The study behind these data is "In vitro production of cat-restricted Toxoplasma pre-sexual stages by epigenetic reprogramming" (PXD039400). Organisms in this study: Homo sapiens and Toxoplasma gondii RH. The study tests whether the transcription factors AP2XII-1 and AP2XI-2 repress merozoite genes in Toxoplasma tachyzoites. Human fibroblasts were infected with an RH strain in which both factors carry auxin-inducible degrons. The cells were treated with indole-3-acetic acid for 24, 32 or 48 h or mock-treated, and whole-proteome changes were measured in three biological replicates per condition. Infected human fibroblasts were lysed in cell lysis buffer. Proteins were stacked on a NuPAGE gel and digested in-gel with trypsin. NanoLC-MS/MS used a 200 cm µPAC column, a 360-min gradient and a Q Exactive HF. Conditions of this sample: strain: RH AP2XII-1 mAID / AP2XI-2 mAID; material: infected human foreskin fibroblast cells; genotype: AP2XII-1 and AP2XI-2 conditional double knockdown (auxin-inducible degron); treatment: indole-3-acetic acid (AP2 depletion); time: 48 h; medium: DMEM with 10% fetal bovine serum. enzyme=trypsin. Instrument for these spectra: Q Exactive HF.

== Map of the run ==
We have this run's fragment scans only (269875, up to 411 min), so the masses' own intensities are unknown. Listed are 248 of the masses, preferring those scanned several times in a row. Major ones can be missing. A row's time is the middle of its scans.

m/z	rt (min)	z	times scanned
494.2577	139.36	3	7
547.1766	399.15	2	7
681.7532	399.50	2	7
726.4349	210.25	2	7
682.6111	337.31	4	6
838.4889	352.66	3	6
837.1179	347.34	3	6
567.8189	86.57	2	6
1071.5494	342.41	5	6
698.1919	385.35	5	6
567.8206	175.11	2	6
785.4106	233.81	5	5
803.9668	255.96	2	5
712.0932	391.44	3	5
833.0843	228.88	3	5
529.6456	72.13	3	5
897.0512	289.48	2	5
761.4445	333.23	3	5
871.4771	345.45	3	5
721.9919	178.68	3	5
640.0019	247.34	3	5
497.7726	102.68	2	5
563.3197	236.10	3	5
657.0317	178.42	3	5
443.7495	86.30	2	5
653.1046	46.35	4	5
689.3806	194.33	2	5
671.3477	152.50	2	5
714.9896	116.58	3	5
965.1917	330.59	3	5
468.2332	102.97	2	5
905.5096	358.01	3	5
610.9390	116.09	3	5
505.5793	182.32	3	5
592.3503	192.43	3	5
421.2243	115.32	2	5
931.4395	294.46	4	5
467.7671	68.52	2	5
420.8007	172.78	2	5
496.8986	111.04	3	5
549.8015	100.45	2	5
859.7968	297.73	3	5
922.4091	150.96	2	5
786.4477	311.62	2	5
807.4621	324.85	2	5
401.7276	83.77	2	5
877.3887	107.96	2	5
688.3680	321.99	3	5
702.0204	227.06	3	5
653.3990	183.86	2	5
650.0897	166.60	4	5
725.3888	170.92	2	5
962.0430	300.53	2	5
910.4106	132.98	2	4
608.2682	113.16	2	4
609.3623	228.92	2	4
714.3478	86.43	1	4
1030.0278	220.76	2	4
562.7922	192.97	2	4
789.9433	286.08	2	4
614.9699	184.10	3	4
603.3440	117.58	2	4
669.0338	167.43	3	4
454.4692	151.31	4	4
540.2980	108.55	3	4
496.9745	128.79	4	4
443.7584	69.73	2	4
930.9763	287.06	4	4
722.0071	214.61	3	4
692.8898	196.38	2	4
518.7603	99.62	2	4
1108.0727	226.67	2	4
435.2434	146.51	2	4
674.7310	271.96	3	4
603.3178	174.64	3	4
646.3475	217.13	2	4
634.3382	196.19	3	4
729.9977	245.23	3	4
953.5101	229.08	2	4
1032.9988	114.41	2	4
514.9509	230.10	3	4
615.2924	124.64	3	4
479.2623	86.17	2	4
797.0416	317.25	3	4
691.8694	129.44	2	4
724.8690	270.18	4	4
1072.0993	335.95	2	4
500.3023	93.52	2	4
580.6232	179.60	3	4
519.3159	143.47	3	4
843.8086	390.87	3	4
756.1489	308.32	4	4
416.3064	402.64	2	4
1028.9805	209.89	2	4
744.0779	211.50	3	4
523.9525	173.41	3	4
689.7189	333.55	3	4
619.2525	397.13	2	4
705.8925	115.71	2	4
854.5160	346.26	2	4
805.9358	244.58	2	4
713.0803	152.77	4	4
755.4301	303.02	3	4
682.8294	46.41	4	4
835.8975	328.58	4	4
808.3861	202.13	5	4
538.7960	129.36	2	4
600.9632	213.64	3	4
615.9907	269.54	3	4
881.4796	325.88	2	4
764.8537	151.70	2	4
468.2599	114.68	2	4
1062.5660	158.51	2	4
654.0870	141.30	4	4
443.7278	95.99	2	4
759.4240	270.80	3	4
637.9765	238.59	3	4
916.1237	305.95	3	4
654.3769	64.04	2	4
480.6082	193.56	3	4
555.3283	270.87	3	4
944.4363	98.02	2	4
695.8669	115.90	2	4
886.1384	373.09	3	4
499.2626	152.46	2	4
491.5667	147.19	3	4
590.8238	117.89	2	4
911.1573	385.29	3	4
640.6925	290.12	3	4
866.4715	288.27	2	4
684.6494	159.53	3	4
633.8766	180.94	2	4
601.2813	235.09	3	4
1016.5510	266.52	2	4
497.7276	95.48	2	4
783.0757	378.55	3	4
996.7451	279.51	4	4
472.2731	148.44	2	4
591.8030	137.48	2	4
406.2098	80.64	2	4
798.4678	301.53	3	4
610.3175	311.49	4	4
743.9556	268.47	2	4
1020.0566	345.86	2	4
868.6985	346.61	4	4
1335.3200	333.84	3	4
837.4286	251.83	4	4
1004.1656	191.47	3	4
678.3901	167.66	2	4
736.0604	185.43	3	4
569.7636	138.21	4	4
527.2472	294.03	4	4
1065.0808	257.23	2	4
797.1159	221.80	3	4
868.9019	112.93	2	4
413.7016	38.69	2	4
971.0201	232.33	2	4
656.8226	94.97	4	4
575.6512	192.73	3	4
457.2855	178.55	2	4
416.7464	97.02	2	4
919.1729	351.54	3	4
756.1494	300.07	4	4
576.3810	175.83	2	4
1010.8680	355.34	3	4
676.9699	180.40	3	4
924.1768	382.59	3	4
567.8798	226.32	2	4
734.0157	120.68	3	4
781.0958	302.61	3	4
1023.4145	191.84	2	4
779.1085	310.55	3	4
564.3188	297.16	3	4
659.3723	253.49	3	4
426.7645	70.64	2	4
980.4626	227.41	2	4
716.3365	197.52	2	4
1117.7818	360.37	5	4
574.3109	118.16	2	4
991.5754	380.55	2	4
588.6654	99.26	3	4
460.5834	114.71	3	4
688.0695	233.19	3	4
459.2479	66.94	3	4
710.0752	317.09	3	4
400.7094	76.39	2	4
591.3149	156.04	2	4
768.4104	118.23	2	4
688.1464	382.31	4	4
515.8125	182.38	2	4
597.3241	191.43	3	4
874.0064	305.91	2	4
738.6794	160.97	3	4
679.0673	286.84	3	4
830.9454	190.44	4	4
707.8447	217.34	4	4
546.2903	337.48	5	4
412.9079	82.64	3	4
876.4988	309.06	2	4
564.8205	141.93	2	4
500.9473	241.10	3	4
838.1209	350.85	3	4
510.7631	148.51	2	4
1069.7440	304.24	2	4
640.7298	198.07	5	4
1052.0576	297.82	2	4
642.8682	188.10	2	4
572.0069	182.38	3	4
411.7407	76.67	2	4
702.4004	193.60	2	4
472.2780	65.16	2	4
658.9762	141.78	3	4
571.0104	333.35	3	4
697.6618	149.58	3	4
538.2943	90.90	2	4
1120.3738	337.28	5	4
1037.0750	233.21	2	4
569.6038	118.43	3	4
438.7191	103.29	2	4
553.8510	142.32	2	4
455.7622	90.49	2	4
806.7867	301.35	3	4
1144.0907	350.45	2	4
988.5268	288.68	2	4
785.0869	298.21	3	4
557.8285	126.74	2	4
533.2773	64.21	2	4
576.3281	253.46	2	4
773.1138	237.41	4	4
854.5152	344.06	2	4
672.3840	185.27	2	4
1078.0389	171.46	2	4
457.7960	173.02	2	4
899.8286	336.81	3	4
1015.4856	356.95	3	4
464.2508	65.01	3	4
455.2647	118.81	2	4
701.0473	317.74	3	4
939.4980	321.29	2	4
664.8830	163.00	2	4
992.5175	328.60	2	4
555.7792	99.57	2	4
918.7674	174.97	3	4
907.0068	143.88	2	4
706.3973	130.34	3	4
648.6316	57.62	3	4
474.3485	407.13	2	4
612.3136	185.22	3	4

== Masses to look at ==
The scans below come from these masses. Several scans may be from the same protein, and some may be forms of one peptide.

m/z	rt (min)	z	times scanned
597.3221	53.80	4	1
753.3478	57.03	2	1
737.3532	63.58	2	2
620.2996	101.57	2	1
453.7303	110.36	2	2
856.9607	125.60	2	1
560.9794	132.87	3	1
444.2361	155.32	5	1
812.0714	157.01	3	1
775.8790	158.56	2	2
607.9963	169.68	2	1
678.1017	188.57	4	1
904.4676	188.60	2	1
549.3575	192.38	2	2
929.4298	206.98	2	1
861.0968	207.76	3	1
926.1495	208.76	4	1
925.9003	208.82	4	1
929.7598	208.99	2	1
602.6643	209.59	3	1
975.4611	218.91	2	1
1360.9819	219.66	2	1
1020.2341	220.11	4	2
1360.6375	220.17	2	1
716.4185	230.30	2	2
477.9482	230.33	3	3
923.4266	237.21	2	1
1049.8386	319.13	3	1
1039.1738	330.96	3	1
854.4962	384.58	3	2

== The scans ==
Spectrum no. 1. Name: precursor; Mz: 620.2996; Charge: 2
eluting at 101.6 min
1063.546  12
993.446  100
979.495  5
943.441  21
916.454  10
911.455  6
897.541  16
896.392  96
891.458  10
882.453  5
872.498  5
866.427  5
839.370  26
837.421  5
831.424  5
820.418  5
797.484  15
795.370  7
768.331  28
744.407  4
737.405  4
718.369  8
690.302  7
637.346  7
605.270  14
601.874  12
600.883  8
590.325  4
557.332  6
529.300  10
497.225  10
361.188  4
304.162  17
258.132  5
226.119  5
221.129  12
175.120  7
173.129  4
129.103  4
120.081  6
Proposed peptide: EMIFEDTNLK
Probability correct: 0.25
Close rivals: TQVTVEYEDR, probability 0.15
Marked peaks (best match): 590.33: y5 | 866.43: y7 | 979.50: y8 | 129.10: y1-H2O | 120.08: imm. F
Another precursor seems to contribute: TFPGAYWDER/2 at m/z 621.28, with 175.12: y1 | 304.16: y2 | 605.27: y4 | 768.33: y5 | 839.37: y6 | 896.39: y7 | 993.45: y8

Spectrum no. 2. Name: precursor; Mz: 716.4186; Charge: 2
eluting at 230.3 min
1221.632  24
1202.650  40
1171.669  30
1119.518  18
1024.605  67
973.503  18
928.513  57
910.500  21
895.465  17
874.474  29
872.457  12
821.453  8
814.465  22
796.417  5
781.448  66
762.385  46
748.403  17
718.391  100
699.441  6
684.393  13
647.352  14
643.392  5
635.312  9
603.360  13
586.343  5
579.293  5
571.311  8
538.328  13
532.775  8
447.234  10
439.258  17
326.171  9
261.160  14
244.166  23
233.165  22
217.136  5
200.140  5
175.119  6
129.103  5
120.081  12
Proposed peptide: FIFPIDLVKDPK
Probability correct: 0.90
From: Rhoptry protein ROP8 (TGVEG_363030, V5B6B7, Toxoplasma gondii)
Marked peaks: 244.17: y2 | 699.44: y6 | 814.47: y7 | 1024.61: y9 | 1171.67: y10 | 586.34: y10^2 | 261.16: b2 | 129.10: y1-H2O | 233.17: a2 | 326.17: PID internal | 439.26: PIDL internal | 120.08: imm. F

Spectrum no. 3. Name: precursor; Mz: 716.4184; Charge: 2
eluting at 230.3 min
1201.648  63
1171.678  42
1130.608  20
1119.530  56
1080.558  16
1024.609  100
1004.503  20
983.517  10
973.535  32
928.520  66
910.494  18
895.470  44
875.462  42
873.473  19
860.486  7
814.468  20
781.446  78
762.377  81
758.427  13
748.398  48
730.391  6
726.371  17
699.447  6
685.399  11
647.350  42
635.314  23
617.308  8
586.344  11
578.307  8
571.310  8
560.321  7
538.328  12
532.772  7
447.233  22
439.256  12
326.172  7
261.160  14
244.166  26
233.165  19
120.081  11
The same precursor as scan 2 and at about the same time. Shared peaks include that scan's b2, y2, y6, y7, y9, y10 and y10^2.
Proposed peptide: FIFPIDLVKDPK
Probability correct: 0.90
From: Rhoptry protein ROP8 (TGVEG_363030, V5B6B7, Toxoplasma gondii)
Marked peaks: 244.17: y2 | 699.45: y6 | 814.47: y7 | 1024.61: y9 | 1171.68: y10 | 586.34: y10^2 | 261.16: b2 | 233.17: a2 | 326.17: PID internal | 439.26: PIDL internal | 538.33: PIDLV internal | 120.08: imm. F

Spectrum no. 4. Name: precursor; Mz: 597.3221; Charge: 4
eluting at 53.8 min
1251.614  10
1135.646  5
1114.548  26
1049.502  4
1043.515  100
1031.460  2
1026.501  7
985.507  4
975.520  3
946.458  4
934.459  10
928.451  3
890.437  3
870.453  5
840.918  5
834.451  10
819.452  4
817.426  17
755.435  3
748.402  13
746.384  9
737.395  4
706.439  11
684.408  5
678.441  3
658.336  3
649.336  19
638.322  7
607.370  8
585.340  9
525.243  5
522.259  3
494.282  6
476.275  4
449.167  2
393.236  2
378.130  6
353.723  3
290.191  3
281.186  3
Proposed peptide: RVHTIVISTQHAPEASNEQLR
Probability correct: 0.99
From: S-adenosylmethionine synthase (BN1205_090610, B9PPM7, Toxoplasma gondii)
Marked peaks: 746.38: y6 | 817.43: y7 | 946.46: y8 | 1043.52: y9 | 522.26: y9^2 | 1114.55: y10 | 1251.61: y11 | 840.92: y15^2 | 890.44: y16^2 | 393.24: b3 | 494.28: b4 | 607.37: b5 | 706.44: b6 | 353.72: b6^2 | 1135.65: b10 | 928.45: y8-H2O | 1026.50: y9-NH3 | 476.28: b4-H2O | 678.44: a6

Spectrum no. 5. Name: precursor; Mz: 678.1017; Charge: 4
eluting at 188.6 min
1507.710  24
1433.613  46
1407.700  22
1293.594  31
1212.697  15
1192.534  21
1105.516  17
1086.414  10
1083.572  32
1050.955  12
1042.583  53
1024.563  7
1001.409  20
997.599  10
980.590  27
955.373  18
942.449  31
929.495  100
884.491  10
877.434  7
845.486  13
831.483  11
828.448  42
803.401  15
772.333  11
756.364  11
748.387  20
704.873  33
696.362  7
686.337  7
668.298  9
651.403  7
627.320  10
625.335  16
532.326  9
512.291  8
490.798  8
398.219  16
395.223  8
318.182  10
Proposed peptide: TMNVVVAIEEQSPDIAQC[Carbamidomethyl]VHVNKK
Probability correct: 0.60
From: S-adenosylmethionine synthase (BN1205_090610, B9PPM7, Toxoplasma gondii), if the peptide is right
Marked peaks: 884.49: y7 | 1083.57: y9 | 704.87: y12^2 | 748.39: y13^2 | 696.36: y12-NH3^2 | 803.40: y14-H2O^2 | 627.32: b6-NH3

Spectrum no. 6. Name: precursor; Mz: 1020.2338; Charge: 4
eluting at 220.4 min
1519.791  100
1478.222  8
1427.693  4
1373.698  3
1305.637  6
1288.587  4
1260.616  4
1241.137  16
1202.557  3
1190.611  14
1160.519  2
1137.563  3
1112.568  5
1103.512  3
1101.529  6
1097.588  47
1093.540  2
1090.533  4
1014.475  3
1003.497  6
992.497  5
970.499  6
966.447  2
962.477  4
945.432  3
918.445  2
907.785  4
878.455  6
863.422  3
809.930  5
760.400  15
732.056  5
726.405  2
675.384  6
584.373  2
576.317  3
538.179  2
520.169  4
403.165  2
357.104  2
Proposed peptide: DDGSYIC[Carbamidomethyl]LEATDQETGEPLEVHVPYFTERPPSNAIK
Probability correct: 0.60
From: Rhoptry protein ROP8 (TGVEG_363030, V5B6B7, Toxoplasma gondii), if the peptide is right
Marked peaks: 726.41: y7 | 1519.79: y13 | 760.40: y13^2 | 809.93: y14^2 | 878.46: y15^2 | 1097.59: y19^2 | 732.06: y19^3 | 1190.61: y21^2 | 1241.14: y22^2 | 538.18: b5 | 357.10: b4-H2O | 520.17: b5-H2O | 403.17: C[Carbamidomethyl]LE internal | 675.38: PLEVHV internal

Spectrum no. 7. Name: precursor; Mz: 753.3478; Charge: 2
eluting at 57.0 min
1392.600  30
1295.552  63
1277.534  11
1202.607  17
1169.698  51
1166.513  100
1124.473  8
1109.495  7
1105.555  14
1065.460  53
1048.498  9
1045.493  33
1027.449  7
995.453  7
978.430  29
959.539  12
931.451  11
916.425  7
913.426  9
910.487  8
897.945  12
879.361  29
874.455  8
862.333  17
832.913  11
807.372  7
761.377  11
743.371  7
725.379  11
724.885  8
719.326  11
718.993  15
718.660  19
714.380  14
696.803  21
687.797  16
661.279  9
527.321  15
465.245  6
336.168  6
Proposed peptide: IPETSVW[Dioxidation]NENER
Probability correct: 0.90
From: Rhoptry protein ROP8 (TGVEG_363030, V5B6B7, Toxoplasma gondii)
Marked peaks: 879.36: y6 | 978.43: y7 | 1065.46: y8 | 1166.51: y9 | 1295.55: y10 | 1392.60: y11 | 696.80: y11^2 | 862.33: y6-NH3 | 1277.53: y10-H2O | 687.80: y11-H2O^2

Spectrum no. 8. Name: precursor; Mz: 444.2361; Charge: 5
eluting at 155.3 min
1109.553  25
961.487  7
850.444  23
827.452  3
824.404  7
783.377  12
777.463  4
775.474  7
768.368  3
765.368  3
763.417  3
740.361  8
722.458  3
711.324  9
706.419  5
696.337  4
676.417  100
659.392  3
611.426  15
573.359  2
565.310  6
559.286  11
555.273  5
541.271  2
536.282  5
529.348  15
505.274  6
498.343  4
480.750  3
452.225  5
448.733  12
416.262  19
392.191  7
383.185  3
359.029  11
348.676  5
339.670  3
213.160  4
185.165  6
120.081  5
Proposed peptide: MQSNLHILGDVLLSHSSTHK
Probability correct: 0.90
From: Rhoptry protein ROP8 (TGVEG_363030, V5B6B7, Toxoplasma gondii)
Marked peaks: 559.29: y5 | 696.34: y6 | 348.68: y6^2 | 783.38: y7 | 392.19: y7^2 | 448.73: y8^2 | 505.27: y9^2 | 711.32: b6 | 824.40: b7 | 1109.55: b10 | 555.27: b10^2 | 541.27: y5-H2O | 339.67: y6-H2O^2 | 765.37: y7-H2O | 383.19: y7-H2O^2 | 452.23: SNLH internal

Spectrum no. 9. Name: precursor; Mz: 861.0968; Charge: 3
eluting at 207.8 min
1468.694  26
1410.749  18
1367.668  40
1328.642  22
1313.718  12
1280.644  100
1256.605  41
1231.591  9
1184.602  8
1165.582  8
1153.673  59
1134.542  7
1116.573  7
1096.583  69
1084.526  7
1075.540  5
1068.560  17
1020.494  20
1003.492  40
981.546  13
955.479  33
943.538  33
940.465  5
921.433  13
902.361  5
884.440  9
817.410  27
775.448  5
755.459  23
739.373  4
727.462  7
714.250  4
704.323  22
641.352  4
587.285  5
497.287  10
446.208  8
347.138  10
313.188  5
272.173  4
Proposed peptide: TMNVVVAIEEQSPDIAQC[Carbamidomethyl]VHVNK
Probability correct: 0.90
From: S-adenosylmethionine synthase (BN1205_090610, B9PPM7, Toxoplasma gondii)
Marked peaks: 497.29: y4 | 884.44: y7 | 955.48: y8 | 1068.56: y9 | 1280.64: y11 | 1367.67: y12 | 347.14: b3 | 446.21: b4 | 1165.58: y10-H2O | 739.37: y13-H2O^2 | 313.19: NVV internal
Another precursor seems to contribute: LQFRPLPEDC[Carbamidomethyl]PDLWLNAENEK/3 at m/z 862.09, with 704.32: y6 | 755.46: b6 | 817.41: y7 | 981.55: b8 | 1096.58: b9 | 1116.57: y9 | 1231.59: y10 | 1256.61: b10 | 1328.64: y11 | 1468.69: b12

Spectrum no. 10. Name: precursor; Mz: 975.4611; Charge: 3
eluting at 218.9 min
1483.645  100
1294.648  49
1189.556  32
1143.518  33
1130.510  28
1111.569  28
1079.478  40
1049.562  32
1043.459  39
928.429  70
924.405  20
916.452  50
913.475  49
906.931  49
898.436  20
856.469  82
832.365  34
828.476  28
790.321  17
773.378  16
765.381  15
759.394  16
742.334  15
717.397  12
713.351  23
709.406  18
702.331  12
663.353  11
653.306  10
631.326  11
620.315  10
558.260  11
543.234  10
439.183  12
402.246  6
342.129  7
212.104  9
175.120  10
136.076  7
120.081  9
Proposed peptide: RVQEPVFPPDEFPEDVDTNPMYFR
Probability correct: 0.90
From: Rhoptry protein ROP8 (TGVEG_363030, V5B6B7, Toxoplasma gondii)
Marked peaks: 175.12: y1 | 713.35: y5 | 928.43: y7 | 1043.46: y8 | 1483.65: y12 | 742.33: y12^2 | 709.41: b6 | 856.47: b7 | 1294.65: b11 | 828.48: a7 | 212.10: NP internal | 342.13: PDE internal | 439.18: PPDE internal | 120.08: imm. F | 136.08: imm. Y

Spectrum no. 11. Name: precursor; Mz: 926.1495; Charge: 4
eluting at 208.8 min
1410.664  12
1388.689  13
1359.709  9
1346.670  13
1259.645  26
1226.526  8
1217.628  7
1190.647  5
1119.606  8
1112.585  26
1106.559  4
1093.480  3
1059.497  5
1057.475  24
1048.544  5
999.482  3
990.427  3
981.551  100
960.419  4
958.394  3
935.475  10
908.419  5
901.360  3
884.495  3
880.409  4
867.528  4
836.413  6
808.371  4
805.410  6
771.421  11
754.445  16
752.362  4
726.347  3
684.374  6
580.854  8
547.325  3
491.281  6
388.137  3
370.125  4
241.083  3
Proposed peptide: EEEVGAGDQGHMFGYAC[Carbamidomethyl]DETEEFMPLSHSLATR at M+1
Probability correct: 0.90
From: S-adenosylmethionine synthase (BN1205_090610, B9PPM7, Toxoplasma gondii)
Marked peaks: 547.33: y5 | 684.37: y6 | 771.42: y7 | 884.50: y8 | 981.55: y9 | 491.28: y9^2 | 1112.59: y10 | 1259.65: y11 | 1388.69: y12 | 388.14: b3 | 241.08: b2-H2O | 370.13: b3-H2O

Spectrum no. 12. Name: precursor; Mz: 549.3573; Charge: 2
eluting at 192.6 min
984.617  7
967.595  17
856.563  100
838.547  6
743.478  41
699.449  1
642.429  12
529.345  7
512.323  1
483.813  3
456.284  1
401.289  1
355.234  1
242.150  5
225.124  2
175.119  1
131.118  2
Proposed peptide: LQLTLQLIR
Probability correct: 0.99
From: Rhoptry protein ROP8 (TGVEG_363030, V5B6B7, Toxoplasma gondii)
Marked peaks: 175.12: y1 | 401.29: y3 | 529.35: y4 | 642.43: y5 | 743.48: y6 | 856.56: y7 | 984.62: y8 | 242.15: b2 | 355.23: b3 | 456.28: b4 | 512.32: y4-NH3 | 838.55: y7-H2O | 967.60: y8-NH3 | 483.81: y8-H2O^2 | 225.12: b2-NH3

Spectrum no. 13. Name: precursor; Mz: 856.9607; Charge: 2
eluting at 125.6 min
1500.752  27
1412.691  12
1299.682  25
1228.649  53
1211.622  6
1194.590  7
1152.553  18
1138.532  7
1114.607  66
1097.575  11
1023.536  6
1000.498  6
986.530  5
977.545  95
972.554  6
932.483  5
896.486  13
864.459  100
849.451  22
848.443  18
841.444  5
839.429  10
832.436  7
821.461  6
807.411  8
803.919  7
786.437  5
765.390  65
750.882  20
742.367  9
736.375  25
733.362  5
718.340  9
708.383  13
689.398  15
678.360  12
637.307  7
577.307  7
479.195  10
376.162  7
Proposed peptide: VLSNANHLVSTALW[Dioxidation]R
Probability correct: 0.85
From: Rhoptry protein ROP8 (TGVEG_363030, V5B6B7, Toxoplasma gondii)
Marked peaks: 577.31: y4 | 678.36: y5 | 765.39: y6 | 864.46: y7 | 977.55: y8 | 1114.61: y9 | 1228.65: y10 | 1299.68: y11 | 1500.75: y13 | 750.88: y13^2 | 736.38: b7 | 849.45: b8 | 376.16: y2-NH3 | 1097.58: y9-NH3 | 1211.62: y10-NH3 | 742.37: y13-NH3^2 | 832.44: b8-NH3 | 708.38: a7 | 821.46: a8 | 848.44: prec-NH3^2

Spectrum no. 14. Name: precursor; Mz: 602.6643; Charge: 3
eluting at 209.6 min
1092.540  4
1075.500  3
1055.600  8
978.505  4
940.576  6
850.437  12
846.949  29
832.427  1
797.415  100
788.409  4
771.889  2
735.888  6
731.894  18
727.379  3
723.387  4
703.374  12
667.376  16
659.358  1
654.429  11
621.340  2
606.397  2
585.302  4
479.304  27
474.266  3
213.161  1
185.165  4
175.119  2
Proposed peptide: IVMENFDFRPGVILR
Probability correct: 0.99
From: S-adenosylmethionine synthase (BN1205_090610, B9PPM7, Toxoplasma gondii)
Marked peaks: 175.12: y1 | 654.43: y6 | 479.30: y8^2 | 667.38: y11^2 | 731.89: y12^2 | 797.42: y13^2 | 846.95: y14^2 | 213.16: b2 | 940.58: y8-NH3 | 1055.60: y9-NH3 | 723.39: y12-NH3^2 | 788.41: y13-H2O^2 | 185.17: a2

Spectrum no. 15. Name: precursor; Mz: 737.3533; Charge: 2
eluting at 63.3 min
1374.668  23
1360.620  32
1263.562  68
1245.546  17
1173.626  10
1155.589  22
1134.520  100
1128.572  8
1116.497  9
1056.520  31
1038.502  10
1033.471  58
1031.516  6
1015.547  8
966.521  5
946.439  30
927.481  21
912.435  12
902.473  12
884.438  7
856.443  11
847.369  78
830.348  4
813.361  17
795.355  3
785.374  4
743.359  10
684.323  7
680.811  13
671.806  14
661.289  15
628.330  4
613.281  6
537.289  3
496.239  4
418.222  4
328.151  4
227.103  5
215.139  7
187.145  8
Against scan 7, the neutral mass is about 31.99 Da lighter. Moved by the same mass: that scan's y6 to 847.37, y7 to 946.44, y8 to 1033.47, y9 to 1134.52, y10 to 1263.56.
Proposed peptide: IPETSVWNENER
Probability correct: 0.99
From: Rhoptry protein ROP8 (TGVEG_363030, V5B6B7, Toxoplasma gondii)
Marked peaks: 661.29: y5 | 847.37: y6 | 946.44: y7 | 1033.47: y8 | 1134.52: y9 | 1263.56: y10 | 1360.62: y11 | 680.81: y11^2 | 830.35: y6-NH3 | 1245.55: y10-H2O | 671.81: y11-H2O^2 | 227.10: PE internal | 328.15: PET internal

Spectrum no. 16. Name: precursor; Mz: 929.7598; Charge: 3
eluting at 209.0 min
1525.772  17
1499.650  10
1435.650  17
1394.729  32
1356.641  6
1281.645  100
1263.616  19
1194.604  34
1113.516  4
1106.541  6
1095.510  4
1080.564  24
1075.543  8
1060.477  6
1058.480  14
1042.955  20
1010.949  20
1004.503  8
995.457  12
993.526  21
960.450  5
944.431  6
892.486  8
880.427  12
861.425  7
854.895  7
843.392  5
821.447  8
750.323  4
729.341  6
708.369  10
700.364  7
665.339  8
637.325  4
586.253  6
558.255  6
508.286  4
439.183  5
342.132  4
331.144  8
Proposed peptide: VQEPVFPPDEFPEDVDTNPM[Oxidation]YFR at M+3
Probability correct: 0.60
From: Rhoptry protein ROP8 (TGVEG_363030, V5B6B7, Toxoplasma gondii), if the peptide is right
Marked peaks: 729.34: y5 | 843.39: y6 | 944.43: y7 | 1499.65: y12 | 750.32: y12^2 | 1042.96: y17^2 | 700.36: b6 | 665.34: y5-CH4SO | 995.46: y8-CH4SO | 1435.65: y12-CH4SO | 1010.95: y17-CH4SO^2

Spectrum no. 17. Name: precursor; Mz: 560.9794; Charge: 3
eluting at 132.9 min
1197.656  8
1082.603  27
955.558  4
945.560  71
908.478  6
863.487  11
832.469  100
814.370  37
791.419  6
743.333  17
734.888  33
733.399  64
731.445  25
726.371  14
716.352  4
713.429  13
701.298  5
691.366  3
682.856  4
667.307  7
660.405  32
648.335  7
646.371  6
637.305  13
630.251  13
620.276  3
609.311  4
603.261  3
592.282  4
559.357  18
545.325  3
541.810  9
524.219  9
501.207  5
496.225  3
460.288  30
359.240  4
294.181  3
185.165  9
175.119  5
Relative to scan 13, this peptide measures about 31.99 Da lighter. Moved by the same mass: scan 13's y4 to 545.33, y5 to 646.37, y6 to 733.40, y7 to 832.47, y8 to 945.56.
Proposed peptide: VLSNANHLVSTALWR
Probability correct: 0.99
From: Rhoptry protein ROP8 (TGVEG_363030, V5B6B7, Toxoplasma gondii)
Marked peaks: 175.12: y1 | 545.33: y4 | 646.37: y5 | 733.40: y6 | 832.47: y7 | 945.56: y8 | 1082.60: y9 | 541.81: y9^2 | 691.37: y12^2 | 734.89: y13^2 | 791.42: y14^2 | 682.86: y12-NH3^2 | 726.37: y13-NH3^2 | 185.17: a2

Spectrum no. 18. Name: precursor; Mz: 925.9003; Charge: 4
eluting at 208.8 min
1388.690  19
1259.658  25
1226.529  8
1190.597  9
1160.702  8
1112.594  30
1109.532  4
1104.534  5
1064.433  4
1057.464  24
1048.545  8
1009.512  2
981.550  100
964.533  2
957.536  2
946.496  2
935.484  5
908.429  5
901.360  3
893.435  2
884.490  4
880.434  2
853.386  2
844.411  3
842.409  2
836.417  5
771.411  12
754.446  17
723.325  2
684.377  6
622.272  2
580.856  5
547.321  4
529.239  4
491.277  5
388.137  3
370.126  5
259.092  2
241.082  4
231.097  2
Proposed peptide: EEEVGAGDQGHMFGYAC[Carbamidomethyl]DETEEFMPLSHSLATR
Probability correct: 0.90
From: S-adenosylmethionine synthase (BN1205_090610, B9PPM7, Toxoplasma gondii)
Marked peaks: 547.32: y5 | 684.38: y6 | 771.41: y7 | 884.49: y8 | 981.55: y9 | 491.28: y9^2 | 1112.59: y10 | 1259.66: y11 | 1388.69: y12 | 259.09: b2 | 388.14: b3 | 964.53: y9-NH3 | 241.08: b2-H2O | 370.13: b3-H2O | 231.10: a2

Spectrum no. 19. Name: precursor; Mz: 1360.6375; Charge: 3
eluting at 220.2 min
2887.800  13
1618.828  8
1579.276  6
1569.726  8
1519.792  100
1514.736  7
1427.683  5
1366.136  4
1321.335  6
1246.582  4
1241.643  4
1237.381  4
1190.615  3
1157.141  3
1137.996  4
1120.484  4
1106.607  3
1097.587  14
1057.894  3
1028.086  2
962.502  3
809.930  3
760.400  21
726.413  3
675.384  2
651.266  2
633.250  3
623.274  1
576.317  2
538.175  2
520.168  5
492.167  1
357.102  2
Proposed peptide: DDGSYIC[Carbamidomethyl]LEATDQ[Deamidated]ETGEPLEVHVPYFTERPPSNAIK at M+1
Probability correct: 0.40
Close rivals: DDGSYIC[Carbamidomethyl]LEATDQETGEPLEVHVPYFTERPPSNAIK at M+2, probability 0.20
From: Rhoptry protein ROP8 (TGVEG_363030, V5B6B7, Toxoplasma gondii), if the peptide is right
Marked peaks (best match): 726.41: y7 | 1519.79: y13 | 760.40: y13^2 | 1618.83: y14 | 809.93: y14^2 | 1097.59: y19^2 | 1190.62: y21^2 | 1427.68: y25^2 | 538.18: b5 | 651.27: b6 | 1241.64: y11-H2O | 1569.73: y28-NH3^2 | 357.10: b4-H2O | 520.17: b5-H2O | 633.25: b6-H2O | 576.32: PLEVH internal | 675.38: PLEVHV internal

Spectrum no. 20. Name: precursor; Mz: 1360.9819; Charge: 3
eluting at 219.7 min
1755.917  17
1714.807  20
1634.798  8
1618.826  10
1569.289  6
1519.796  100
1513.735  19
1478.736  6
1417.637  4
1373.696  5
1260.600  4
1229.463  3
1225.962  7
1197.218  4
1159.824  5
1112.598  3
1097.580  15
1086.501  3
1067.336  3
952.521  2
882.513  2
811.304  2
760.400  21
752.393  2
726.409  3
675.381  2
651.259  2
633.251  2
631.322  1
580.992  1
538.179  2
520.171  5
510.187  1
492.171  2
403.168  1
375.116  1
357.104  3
Proposed peptide: DDGSYIC[Carbamidomethyl]LEATDQ[Deamidated]ETGEPLEVHVPYFTERPPSNAIK at M+2
Probability correct: 0.70
Close rivals: DDGSYIC[Carbamidomethyl]LEATDQETGEPLEVHVPYFTERPPSNAIK at M+3, probability 0.15
From: Rhoptry protein ROP8 (TGVEG_363030, V5B6B7, Toxoplasma gondii)
Marked peaks (best match): 726.41: y7 | 882.51: y8 | 1112.60: y10 | 1519.80: y13 | 760.40: y13^2 | 1755.92: y15 | 1097.58: y19^2 | 1513.74: y27^2 | 1634.80: y29^2 | 1714.81: y30^2 | 375.12: b4 | 538.18: b5 | 651.26: b6 | 811.30: b7 | 357.10: b4-H2O | 520.17: b5-H2O | 633.25: b6-H2O | 675.38: PLEVHV internal

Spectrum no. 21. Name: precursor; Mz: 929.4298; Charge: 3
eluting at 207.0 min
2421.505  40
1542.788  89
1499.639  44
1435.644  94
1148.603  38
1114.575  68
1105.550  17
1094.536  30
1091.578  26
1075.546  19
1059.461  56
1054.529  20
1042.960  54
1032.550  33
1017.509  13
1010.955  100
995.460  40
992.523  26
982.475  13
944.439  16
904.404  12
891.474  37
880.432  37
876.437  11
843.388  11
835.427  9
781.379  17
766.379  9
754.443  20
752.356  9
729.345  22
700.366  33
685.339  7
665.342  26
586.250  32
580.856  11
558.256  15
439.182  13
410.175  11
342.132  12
Proposed peptide: VQEPVFPPDEFPEDVDTNPM[Oxidation]YFR at M+2
Probability correct: 0.90
From: Rhoptry protein ROP8 (TGVEG_363030, V5B6B7, Toxoplasma gondii)
Marked peaks: 729.35: y5 | 843.39: y6 | 944.44: y7 | 1059.46: y8 | 1499.64: y12 | 1042.96: y17^2 | 700.37: b6 | 665.34: y5-CH4SO | 880.43: y7-CH4SO | 995.46: y8-CH4SO | 1094.54: y9-CH4SO | 1010.96: y17-CH4SO^2

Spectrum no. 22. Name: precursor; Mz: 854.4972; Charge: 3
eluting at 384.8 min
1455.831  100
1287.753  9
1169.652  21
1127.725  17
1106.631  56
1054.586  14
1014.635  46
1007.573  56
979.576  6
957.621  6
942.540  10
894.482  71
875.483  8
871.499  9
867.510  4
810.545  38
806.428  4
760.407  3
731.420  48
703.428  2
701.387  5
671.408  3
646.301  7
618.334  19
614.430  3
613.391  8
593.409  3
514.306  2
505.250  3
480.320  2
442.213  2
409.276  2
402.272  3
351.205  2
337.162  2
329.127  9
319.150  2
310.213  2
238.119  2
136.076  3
Proposed peptide: HAQPALLYLVPAC[Carbamidomethyl]IGFPVLVALAK
Probability correct: 0.99
From: Signal peptide peptidase (HM13, Q8TCT9, Homo sapiens)
Marked peaks: 402.27: y4 | 614.43: y6 | 810.55: y8 | 957.62: y9 | 1014.64: y10 | 1127.73: y11 | 1287.75: y12 | 1455.83: y14 | 337.16: b3 | 505.25: b5 | 618.33: b6 | 731.42: b7 | 894.48: b8 | 1007.57: b9 | 1106.63: b10 | 319.15: b3-H2O | 703.43: a7 | 979.58: a9 | 310.21: LVP internal | 329.13: PAC[Carbamidomethyl] internal | 442.21: PAC[Carbamidomethyl]I internal | 480.32: PVLVA internal | 646.30: PAC[Carbamidomethyl]IGF internal | 671.41: PALLYL internal | 136.08: imm. Y

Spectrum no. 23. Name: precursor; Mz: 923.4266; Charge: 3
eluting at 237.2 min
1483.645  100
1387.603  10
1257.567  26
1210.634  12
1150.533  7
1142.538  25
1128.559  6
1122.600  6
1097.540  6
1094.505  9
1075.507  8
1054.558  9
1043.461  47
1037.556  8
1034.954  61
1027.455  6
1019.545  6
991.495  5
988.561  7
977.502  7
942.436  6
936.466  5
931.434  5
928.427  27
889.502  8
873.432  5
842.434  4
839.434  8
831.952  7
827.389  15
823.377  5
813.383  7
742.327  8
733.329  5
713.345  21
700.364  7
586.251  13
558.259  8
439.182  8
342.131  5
Against scan 10, this peptide measures about 156.10 Da lighter. Shared peaks include that scan's y5, y7, y8, y12 and y12^2. Shifted by that mass: scan 10's b7 to 700.36 (b6 here).
Proposed peptide: VQEPVFPPDEFPEDVDTNPMYFR
Probability correct: 0.90
From: Rhoptry protein ROP8 (TGVEG_363030, V5B6B7, Toxoplasma gondii)
Marked peaks: 713.35: y5 | 827.39: y6 | 928.43: y7 | 1043.46: y8 | 1142.54: y9 | 1257.57: y10 | 1483.65: y12 | 742.33: y12^2 | 1034.95: y17^2 | 700.36: b6 | 733.33: y12-H2O^2 | 991.50: b9-H2O | 342.13: PDE internal | 439.18: PPDE internal | 586.25: PPDEF internal

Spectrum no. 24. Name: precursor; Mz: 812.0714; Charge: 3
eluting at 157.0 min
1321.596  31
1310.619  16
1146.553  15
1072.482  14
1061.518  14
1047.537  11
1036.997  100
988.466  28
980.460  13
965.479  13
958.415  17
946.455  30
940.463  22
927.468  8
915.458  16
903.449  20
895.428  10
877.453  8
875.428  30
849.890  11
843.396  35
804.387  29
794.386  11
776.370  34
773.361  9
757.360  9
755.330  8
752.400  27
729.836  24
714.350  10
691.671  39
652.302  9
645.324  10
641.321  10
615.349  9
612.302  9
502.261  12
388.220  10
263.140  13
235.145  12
Proposed peptide: YVVPPQYLDEDTVYHLNPSGK
Probability correct: 0.90
From: S-adenosylmethionine synthase (BN1205_090610, B9PPM7, Toxoplasma gondii)
Marked peaks: 388.22: y4 | 502.26: y5 | 615.35: y6 | 752.40: y7 | 915.46: y8 | 794.39: y14^2 | 988.47: y17^2 | 1037.00: y18^2 | 691.67: y18^3 | 263.14: b2 | 235.15: a2 | 714.35: PPQYLD internal

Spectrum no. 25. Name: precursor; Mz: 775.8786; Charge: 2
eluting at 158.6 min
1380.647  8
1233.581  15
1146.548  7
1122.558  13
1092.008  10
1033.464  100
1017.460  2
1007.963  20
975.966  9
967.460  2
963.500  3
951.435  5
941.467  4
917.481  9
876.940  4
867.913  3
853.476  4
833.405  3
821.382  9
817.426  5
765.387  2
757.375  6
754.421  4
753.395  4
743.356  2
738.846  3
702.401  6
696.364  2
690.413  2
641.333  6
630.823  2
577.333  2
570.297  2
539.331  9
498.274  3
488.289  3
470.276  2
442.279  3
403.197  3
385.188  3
Proposed peptide: no peptide assigned
Part of the spectrum fits: APFSIPDTVGEMER/2 at m/z 774.87, with 403.20: b4 | 821.38: y7 | 1033.46: y9 | 1146.55: y10 | 1233.58: y11 | 1380.65: y12

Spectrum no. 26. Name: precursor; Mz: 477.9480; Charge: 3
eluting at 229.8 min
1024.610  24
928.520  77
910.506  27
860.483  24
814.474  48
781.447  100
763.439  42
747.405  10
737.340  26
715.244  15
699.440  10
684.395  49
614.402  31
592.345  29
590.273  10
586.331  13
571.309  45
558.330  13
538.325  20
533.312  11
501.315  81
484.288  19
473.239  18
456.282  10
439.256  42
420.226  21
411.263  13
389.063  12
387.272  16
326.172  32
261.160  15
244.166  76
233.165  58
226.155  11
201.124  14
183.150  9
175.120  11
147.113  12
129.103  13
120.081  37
The same neutral mass as scan 3, at another charge and at about the same time. Shared peaks include that scan's b2, y2, y6, y7 and y9.
Proposed peptide: FIFPIDLVKDPK
Probability correct: 0.99
From: Rhoptry protein ROP8 (TGVEG_363030, V5B6B7, Toxoplasma gondii)
Marked peaks: 147.11: y1 | 244.17: y2 | 699.44: y6 | 814.47: y7 | 1024.61: y9 | 261.16: b2 | 129.10: y1-H2O | 226.16: y2-H2O | 233.17: a2 | 326.17: PID internal | 439.26: PIDL internal | 456.28: DLVK internal | 473.24: FPID internal | 538.33: PIDLV internal | 120.08: imm. F

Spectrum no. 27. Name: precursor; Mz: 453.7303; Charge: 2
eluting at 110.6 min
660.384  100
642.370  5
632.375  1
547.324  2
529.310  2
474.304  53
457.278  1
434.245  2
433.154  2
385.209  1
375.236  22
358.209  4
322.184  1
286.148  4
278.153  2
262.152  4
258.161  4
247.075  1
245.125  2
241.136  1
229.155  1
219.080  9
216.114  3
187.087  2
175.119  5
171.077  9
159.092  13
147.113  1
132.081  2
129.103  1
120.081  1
Proposed peptide: DMWVLSR
Probability correct: 0.99
From: Rhoptry protein ROP8 (TGVEG_363030, V5B6B7, Toxoplasma gondii)
Marked peaks: 175.12: y1 | 262.15: y2 | 375.24: y3 | 474.30: y4 | 660.38: y5 | 247.08: b2 | 433.15: b3 | 245.13: y2-NH3 | 358.21: y3-NH3 | 457.28: y4-NH3 | 642.37: y5-H2O | 322.18: y5-NH3^2 | 219.08: a2 | 159.09: imm. W

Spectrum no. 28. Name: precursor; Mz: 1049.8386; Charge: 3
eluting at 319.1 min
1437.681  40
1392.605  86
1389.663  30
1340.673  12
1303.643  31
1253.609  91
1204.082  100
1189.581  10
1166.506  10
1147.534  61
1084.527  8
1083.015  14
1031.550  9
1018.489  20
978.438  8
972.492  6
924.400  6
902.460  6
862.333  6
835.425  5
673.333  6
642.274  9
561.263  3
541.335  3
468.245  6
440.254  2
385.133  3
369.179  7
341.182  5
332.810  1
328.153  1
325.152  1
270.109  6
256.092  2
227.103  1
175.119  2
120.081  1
Proposed peptide: GTDPGDVVIEELFNRIPETSVW[Dioxidation]NENER
Probability correct: 0.35
From: Rhoptry protein ROP8 (TGVEG_363030, V5B6B7, Toxoplasma gondii), if the peptide is right
Marked peaks: 175.12: y1 | 978.44: y7 | 1166.51: y9 | 1392.61: y11 | 1018.49: y16^2 | 1083.02: y17^2 | 1147.53: y18^2 | 1204.08: y19^2 | 1253.61: y20^2 | 1437.68: y24^2 | 642.27: b7 | 862.33: y6-NH3 | 256.09: b3-H2O | 227.10: PE internal | 270.11: DPG internal | 328.15: PET internal | 369.18: PGDV internal | 385.13: DPGD internal | 468.25: PGDVV internal | 120.08: imm. F

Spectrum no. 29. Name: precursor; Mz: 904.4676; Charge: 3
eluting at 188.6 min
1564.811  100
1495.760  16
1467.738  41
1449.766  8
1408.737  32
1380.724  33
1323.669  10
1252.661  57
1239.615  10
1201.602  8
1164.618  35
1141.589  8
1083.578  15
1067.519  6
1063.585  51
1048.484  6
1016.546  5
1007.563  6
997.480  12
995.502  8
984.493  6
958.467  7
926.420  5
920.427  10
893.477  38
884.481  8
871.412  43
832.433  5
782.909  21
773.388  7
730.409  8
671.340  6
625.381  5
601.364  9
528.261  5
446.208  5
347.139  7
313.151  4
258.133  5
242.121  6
Proposed peptide: TMNVVVAIEEQSPDIAQC[Carbamidomethyl]VHVNKK at M+2
Probability correct: 0.90
From: S-adenosylmethionine synthase (BN1205_090610, B9PPM7, Toxoplasma gondii)
Marked peaks: 625.38: y5 | 884.48: y7 | 1083.58: y9 | 1408.74: y12 | 1495.76: y13 | 347.14: b3 | 446.21: b4 | 995.50: y8-NH3

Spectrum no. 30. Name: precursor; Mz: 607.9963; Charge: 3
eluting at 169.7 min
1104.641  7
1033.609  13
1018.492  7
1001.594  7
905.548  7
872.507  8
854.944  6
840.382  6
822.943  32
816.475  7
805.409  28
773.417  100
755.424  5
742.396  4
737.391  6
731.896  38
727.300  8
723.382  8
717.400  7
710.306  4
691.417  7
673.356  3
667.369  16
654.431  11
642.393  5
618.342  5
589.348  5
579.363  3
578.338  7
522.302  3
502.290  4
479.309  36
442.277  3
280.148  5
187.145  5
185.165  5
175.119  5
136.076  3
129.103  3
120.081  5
Relative to scan 14, the neutral mass is about 16.00 Da heavier. The peaks in common include scan 14's y1, y6, y8^2, y11^2 and y12^2. Moved by the same mass, divided by the ion's charge: scan 14's y13^2 to 805.41, y14^2 to 854.94.
Proposed peptide: IVM[Oxidation]ENFDFRPGVILR
Probability correct: 0.99
From: S-adenosylmethionine synthase (BN1205_090610, B9PPM7, Toxoplasma gondii)
Marked peaks: 175.12: y1 | 654.43: y6 | 479.31: y8^2 | 667.37: y11^2 | 731.90: y12^2 | 805.41: y13^2 | 854.94: y14^2 | 723.38: y12-NH3^2 | 773.42: y13-CH4SO^2 | 822.94: y14-CH4SO^2 | 185.17: a2 | 120.08: imm. F

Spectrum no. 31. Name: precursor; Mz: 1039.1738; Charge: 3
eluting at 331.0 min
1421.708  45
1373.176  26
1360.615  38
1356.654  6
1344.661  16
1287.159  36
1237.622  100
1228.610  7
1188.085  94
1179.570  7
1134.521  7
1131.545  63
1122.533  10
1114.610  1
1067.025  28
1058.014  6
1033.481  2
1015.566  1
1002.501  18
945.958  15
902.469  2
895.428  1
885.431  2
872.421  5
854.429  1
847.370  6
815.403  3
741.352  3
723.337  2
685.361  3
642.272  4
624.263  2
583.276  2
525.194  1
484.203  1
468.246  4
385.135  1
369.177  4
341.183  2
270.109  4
Against scan 15, the neutral mass is about 1641.81 Da heavier. Shared peaks include scan 15's y6, y8, y9 and y11.
Proposed peptide: GTDPGDVVIEELFNRIPETSVWNENER
Probability correct: 0.99
From: Rhoptry protein ROP8 (TGVEG_363030, V5B6B7, Toxoplasma gondii)
Marked peaks: 847.37: y6 | 1033.48: y8 | 1134.52: y9 | 1360.62: y11 | 815.40: y13^2 | 872.42: y14^2 | 945.96: y15^2 | 1002.50: y16^2 | 1067.03: y17^2 | 1131.55: y18^2 | 1188.09: y19^2 | 1237.62: y20^2 | 1287.16: y21^2 | 1344.66: y22^2 | 1373.18: y23^2 | 1421.71: y24^2 | 642.27: b7 | 741.35: b8 | 854.43: b9 | 1058.01: y17-H2O^2 | 1122.53: y18-H2O^2 | 1179.57: y19-NH3^2 | 1228.61: y20-H2O^2 | 525.19: b6-H2O | 624.26: b7-H2O | 723.34: b8-H2O | 270.11: DPG internal | 369.18: PGDV internal | 385.14: DPGD internal | 468.25: PGDVV internal

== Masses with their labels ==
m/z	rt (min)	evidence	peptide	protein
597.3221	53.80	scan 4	RVHTIVISTQHAPEASNEQLR	S-adenosylmethionine synthase (B9PPM7)
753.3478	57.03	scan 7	IPETSVW[Dioxidation]NENER	Rhoptry protein ROP8 (V5B6B7)
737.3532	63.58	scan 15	IPETSVWNENER	Rhoptry protein ROP8 (V5B6B7)
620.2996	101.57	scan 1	EMIFEDTNLK (only a guess)	-
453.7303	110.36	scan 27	DMWVLSR	Rhoptry protein ROP8 (V5B6B7)
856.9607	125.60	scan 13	VLSNANHLVSTALW[Dioxidation]R	Rhoptry protein ROP8 (V5B6B7)
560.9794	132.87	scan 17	VLSNANHLVSTALWR	Rhoptry protein ROP8 (V5B6B7)
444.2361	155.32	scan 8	MQSNLHILGDVLLSHSSTHK	Rhoptry protein ROP8 (V5B6B7)
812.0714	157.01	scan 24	YVVPPQYLDEDTVYHLNPSGK	S-adenosylmethionine synthase (B9PPM7)
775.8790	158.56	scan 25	unknown	-
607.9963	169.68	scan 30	IVM[Oxidation]ENFDFRPGVILR	S-adenosylmethionine synthase (B9PPM7)
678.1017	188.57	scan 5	TMNVVVAIEEQSPDIAQC[Carbamidomethyl]VHVNKK (uncertain)	S-adenosylmethionine synthase (B9PPM7), if the peptide is right
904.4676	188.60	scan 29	TMNVVVAIEEQSPDIAQC[Carbamidomethyl]VHVNKK at M+2	S-adenosylmethionine synthase (B9PPM7)
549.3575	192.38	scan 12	LQLTLQLIR	Rhoptry protein ROP8 (V5B6B7)
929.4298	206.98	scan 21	VQEPVFPPDEFPEDVDTNPM[Oxidation]YFR at M+2	Rhoptry protein ROP8 (V5B6B7)
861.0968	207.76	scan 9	TMNVVVAIEEQSPDIAQC[Carbamidomethyl]VHVNK	S-adenosylmethionine synthase (B9PPM7)
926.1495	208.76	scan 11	EEEVGAGDQGHMFGYAC[Carbamidomethyl]DETEEFMPLSHSLATR at M+1	S-adenosylmethionine synthase (B9PPM7)
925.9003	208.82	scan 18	EEEVGAGDQGHMFGYAC[Carbamidomethyl]DETEEFMPLSHSLATR	S-adenosylmethionine synthase (B9PPM7)
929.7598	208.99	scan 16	VQEPVFPPDEFPEDVDTNPM[Oxidation]YFR at M+3 (uncertain)	Rhoptry protein ROP8 (V5B6B7), if the peptide is right
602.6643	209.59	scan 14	IVMENFDFRPGVILR	S-adenosylmethionine synthase (B9PPM7)
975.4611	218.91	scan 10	RVQEPVFPPDEFPEDVDTNPMYFR	Rhoptry protein ROP8 (V5B6B7)
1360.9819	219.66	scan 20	DDGSYIC[Carbamidomethyl]LEATDQ[Deamidated]ETGEPLEVHVPYFTERPPSNAIK at M+2 (uncertain)	Rhoptry protein ROP8 (V5B6B7)
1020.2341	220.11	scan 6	DDGSYIC[Carbamidomethyl]LEATDQETGEPLEVHVPYFTERPPSNAIK (uncertain)	Rhoptry protein ROP8 (V5B6B7), if the peptide is right
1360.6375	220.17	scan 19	DDGSYIC[Carbamidomethyl]LEATDQ[Deamidated]ETGEPLEVHVPYFTERPPSNAIK at M+1 (only a guess)	Rhoptry protein ROP8 (V5B6B7), if the peptide is right
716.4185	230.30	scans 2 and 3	FIFPIDLVKDPK	Rhoptry protein ROP8 (V5B6B7)
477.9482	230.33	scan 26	FIFPIDLVKDPK	Rhoptry protein ROP8 (V5B6B7)
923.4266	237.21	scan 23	VQEPVFPPDEFPEDVDTNPMYFR	Rhoptry protein ROP8 (V5B6B7)
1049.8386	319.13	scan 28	GTDPGDVVIEELFNRIPETSVW[Dioxidation]NENER (only a guess)	Rhoptry protein ROP8 (V5B6B7), if the peptide is right
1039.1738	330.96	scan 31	GTDPGDVVIEELFNRIPETSVWNENER	Rhoptry protein ROP8 (V5B6B7)
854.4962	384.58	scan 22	HAQPALLYLVPAC[Carbamidomethyl]IGFPVLVALAK	HM13

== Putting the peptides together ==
- Scans 2, 3, 7, 8, 10, 12, 13, 15, 17, 20, 21, 23, 26, 27 and 31: 10 peptides of Rhoptry protein ROP8 (TGVEG_363030, V5B6B7, Toxoplasma gondii). These scans cover residues 196-261, 287-322, 349-360, 373-379, 386-405 and 413-421 of its 587 residues. Scans 6, 16, 19 and 28 may belong here too.
- Scans 4, 9, 11, 14, 18, 24, 29 and 30: 6 peptides of S-adenosylmethionine synthase (BN1205_090610, B9PPM7, Toxoplasma gondii). These scans cover residues 111-167, 207-227, 237-257 and 358-372 of its 415 residues. Scan 5 may belong here too.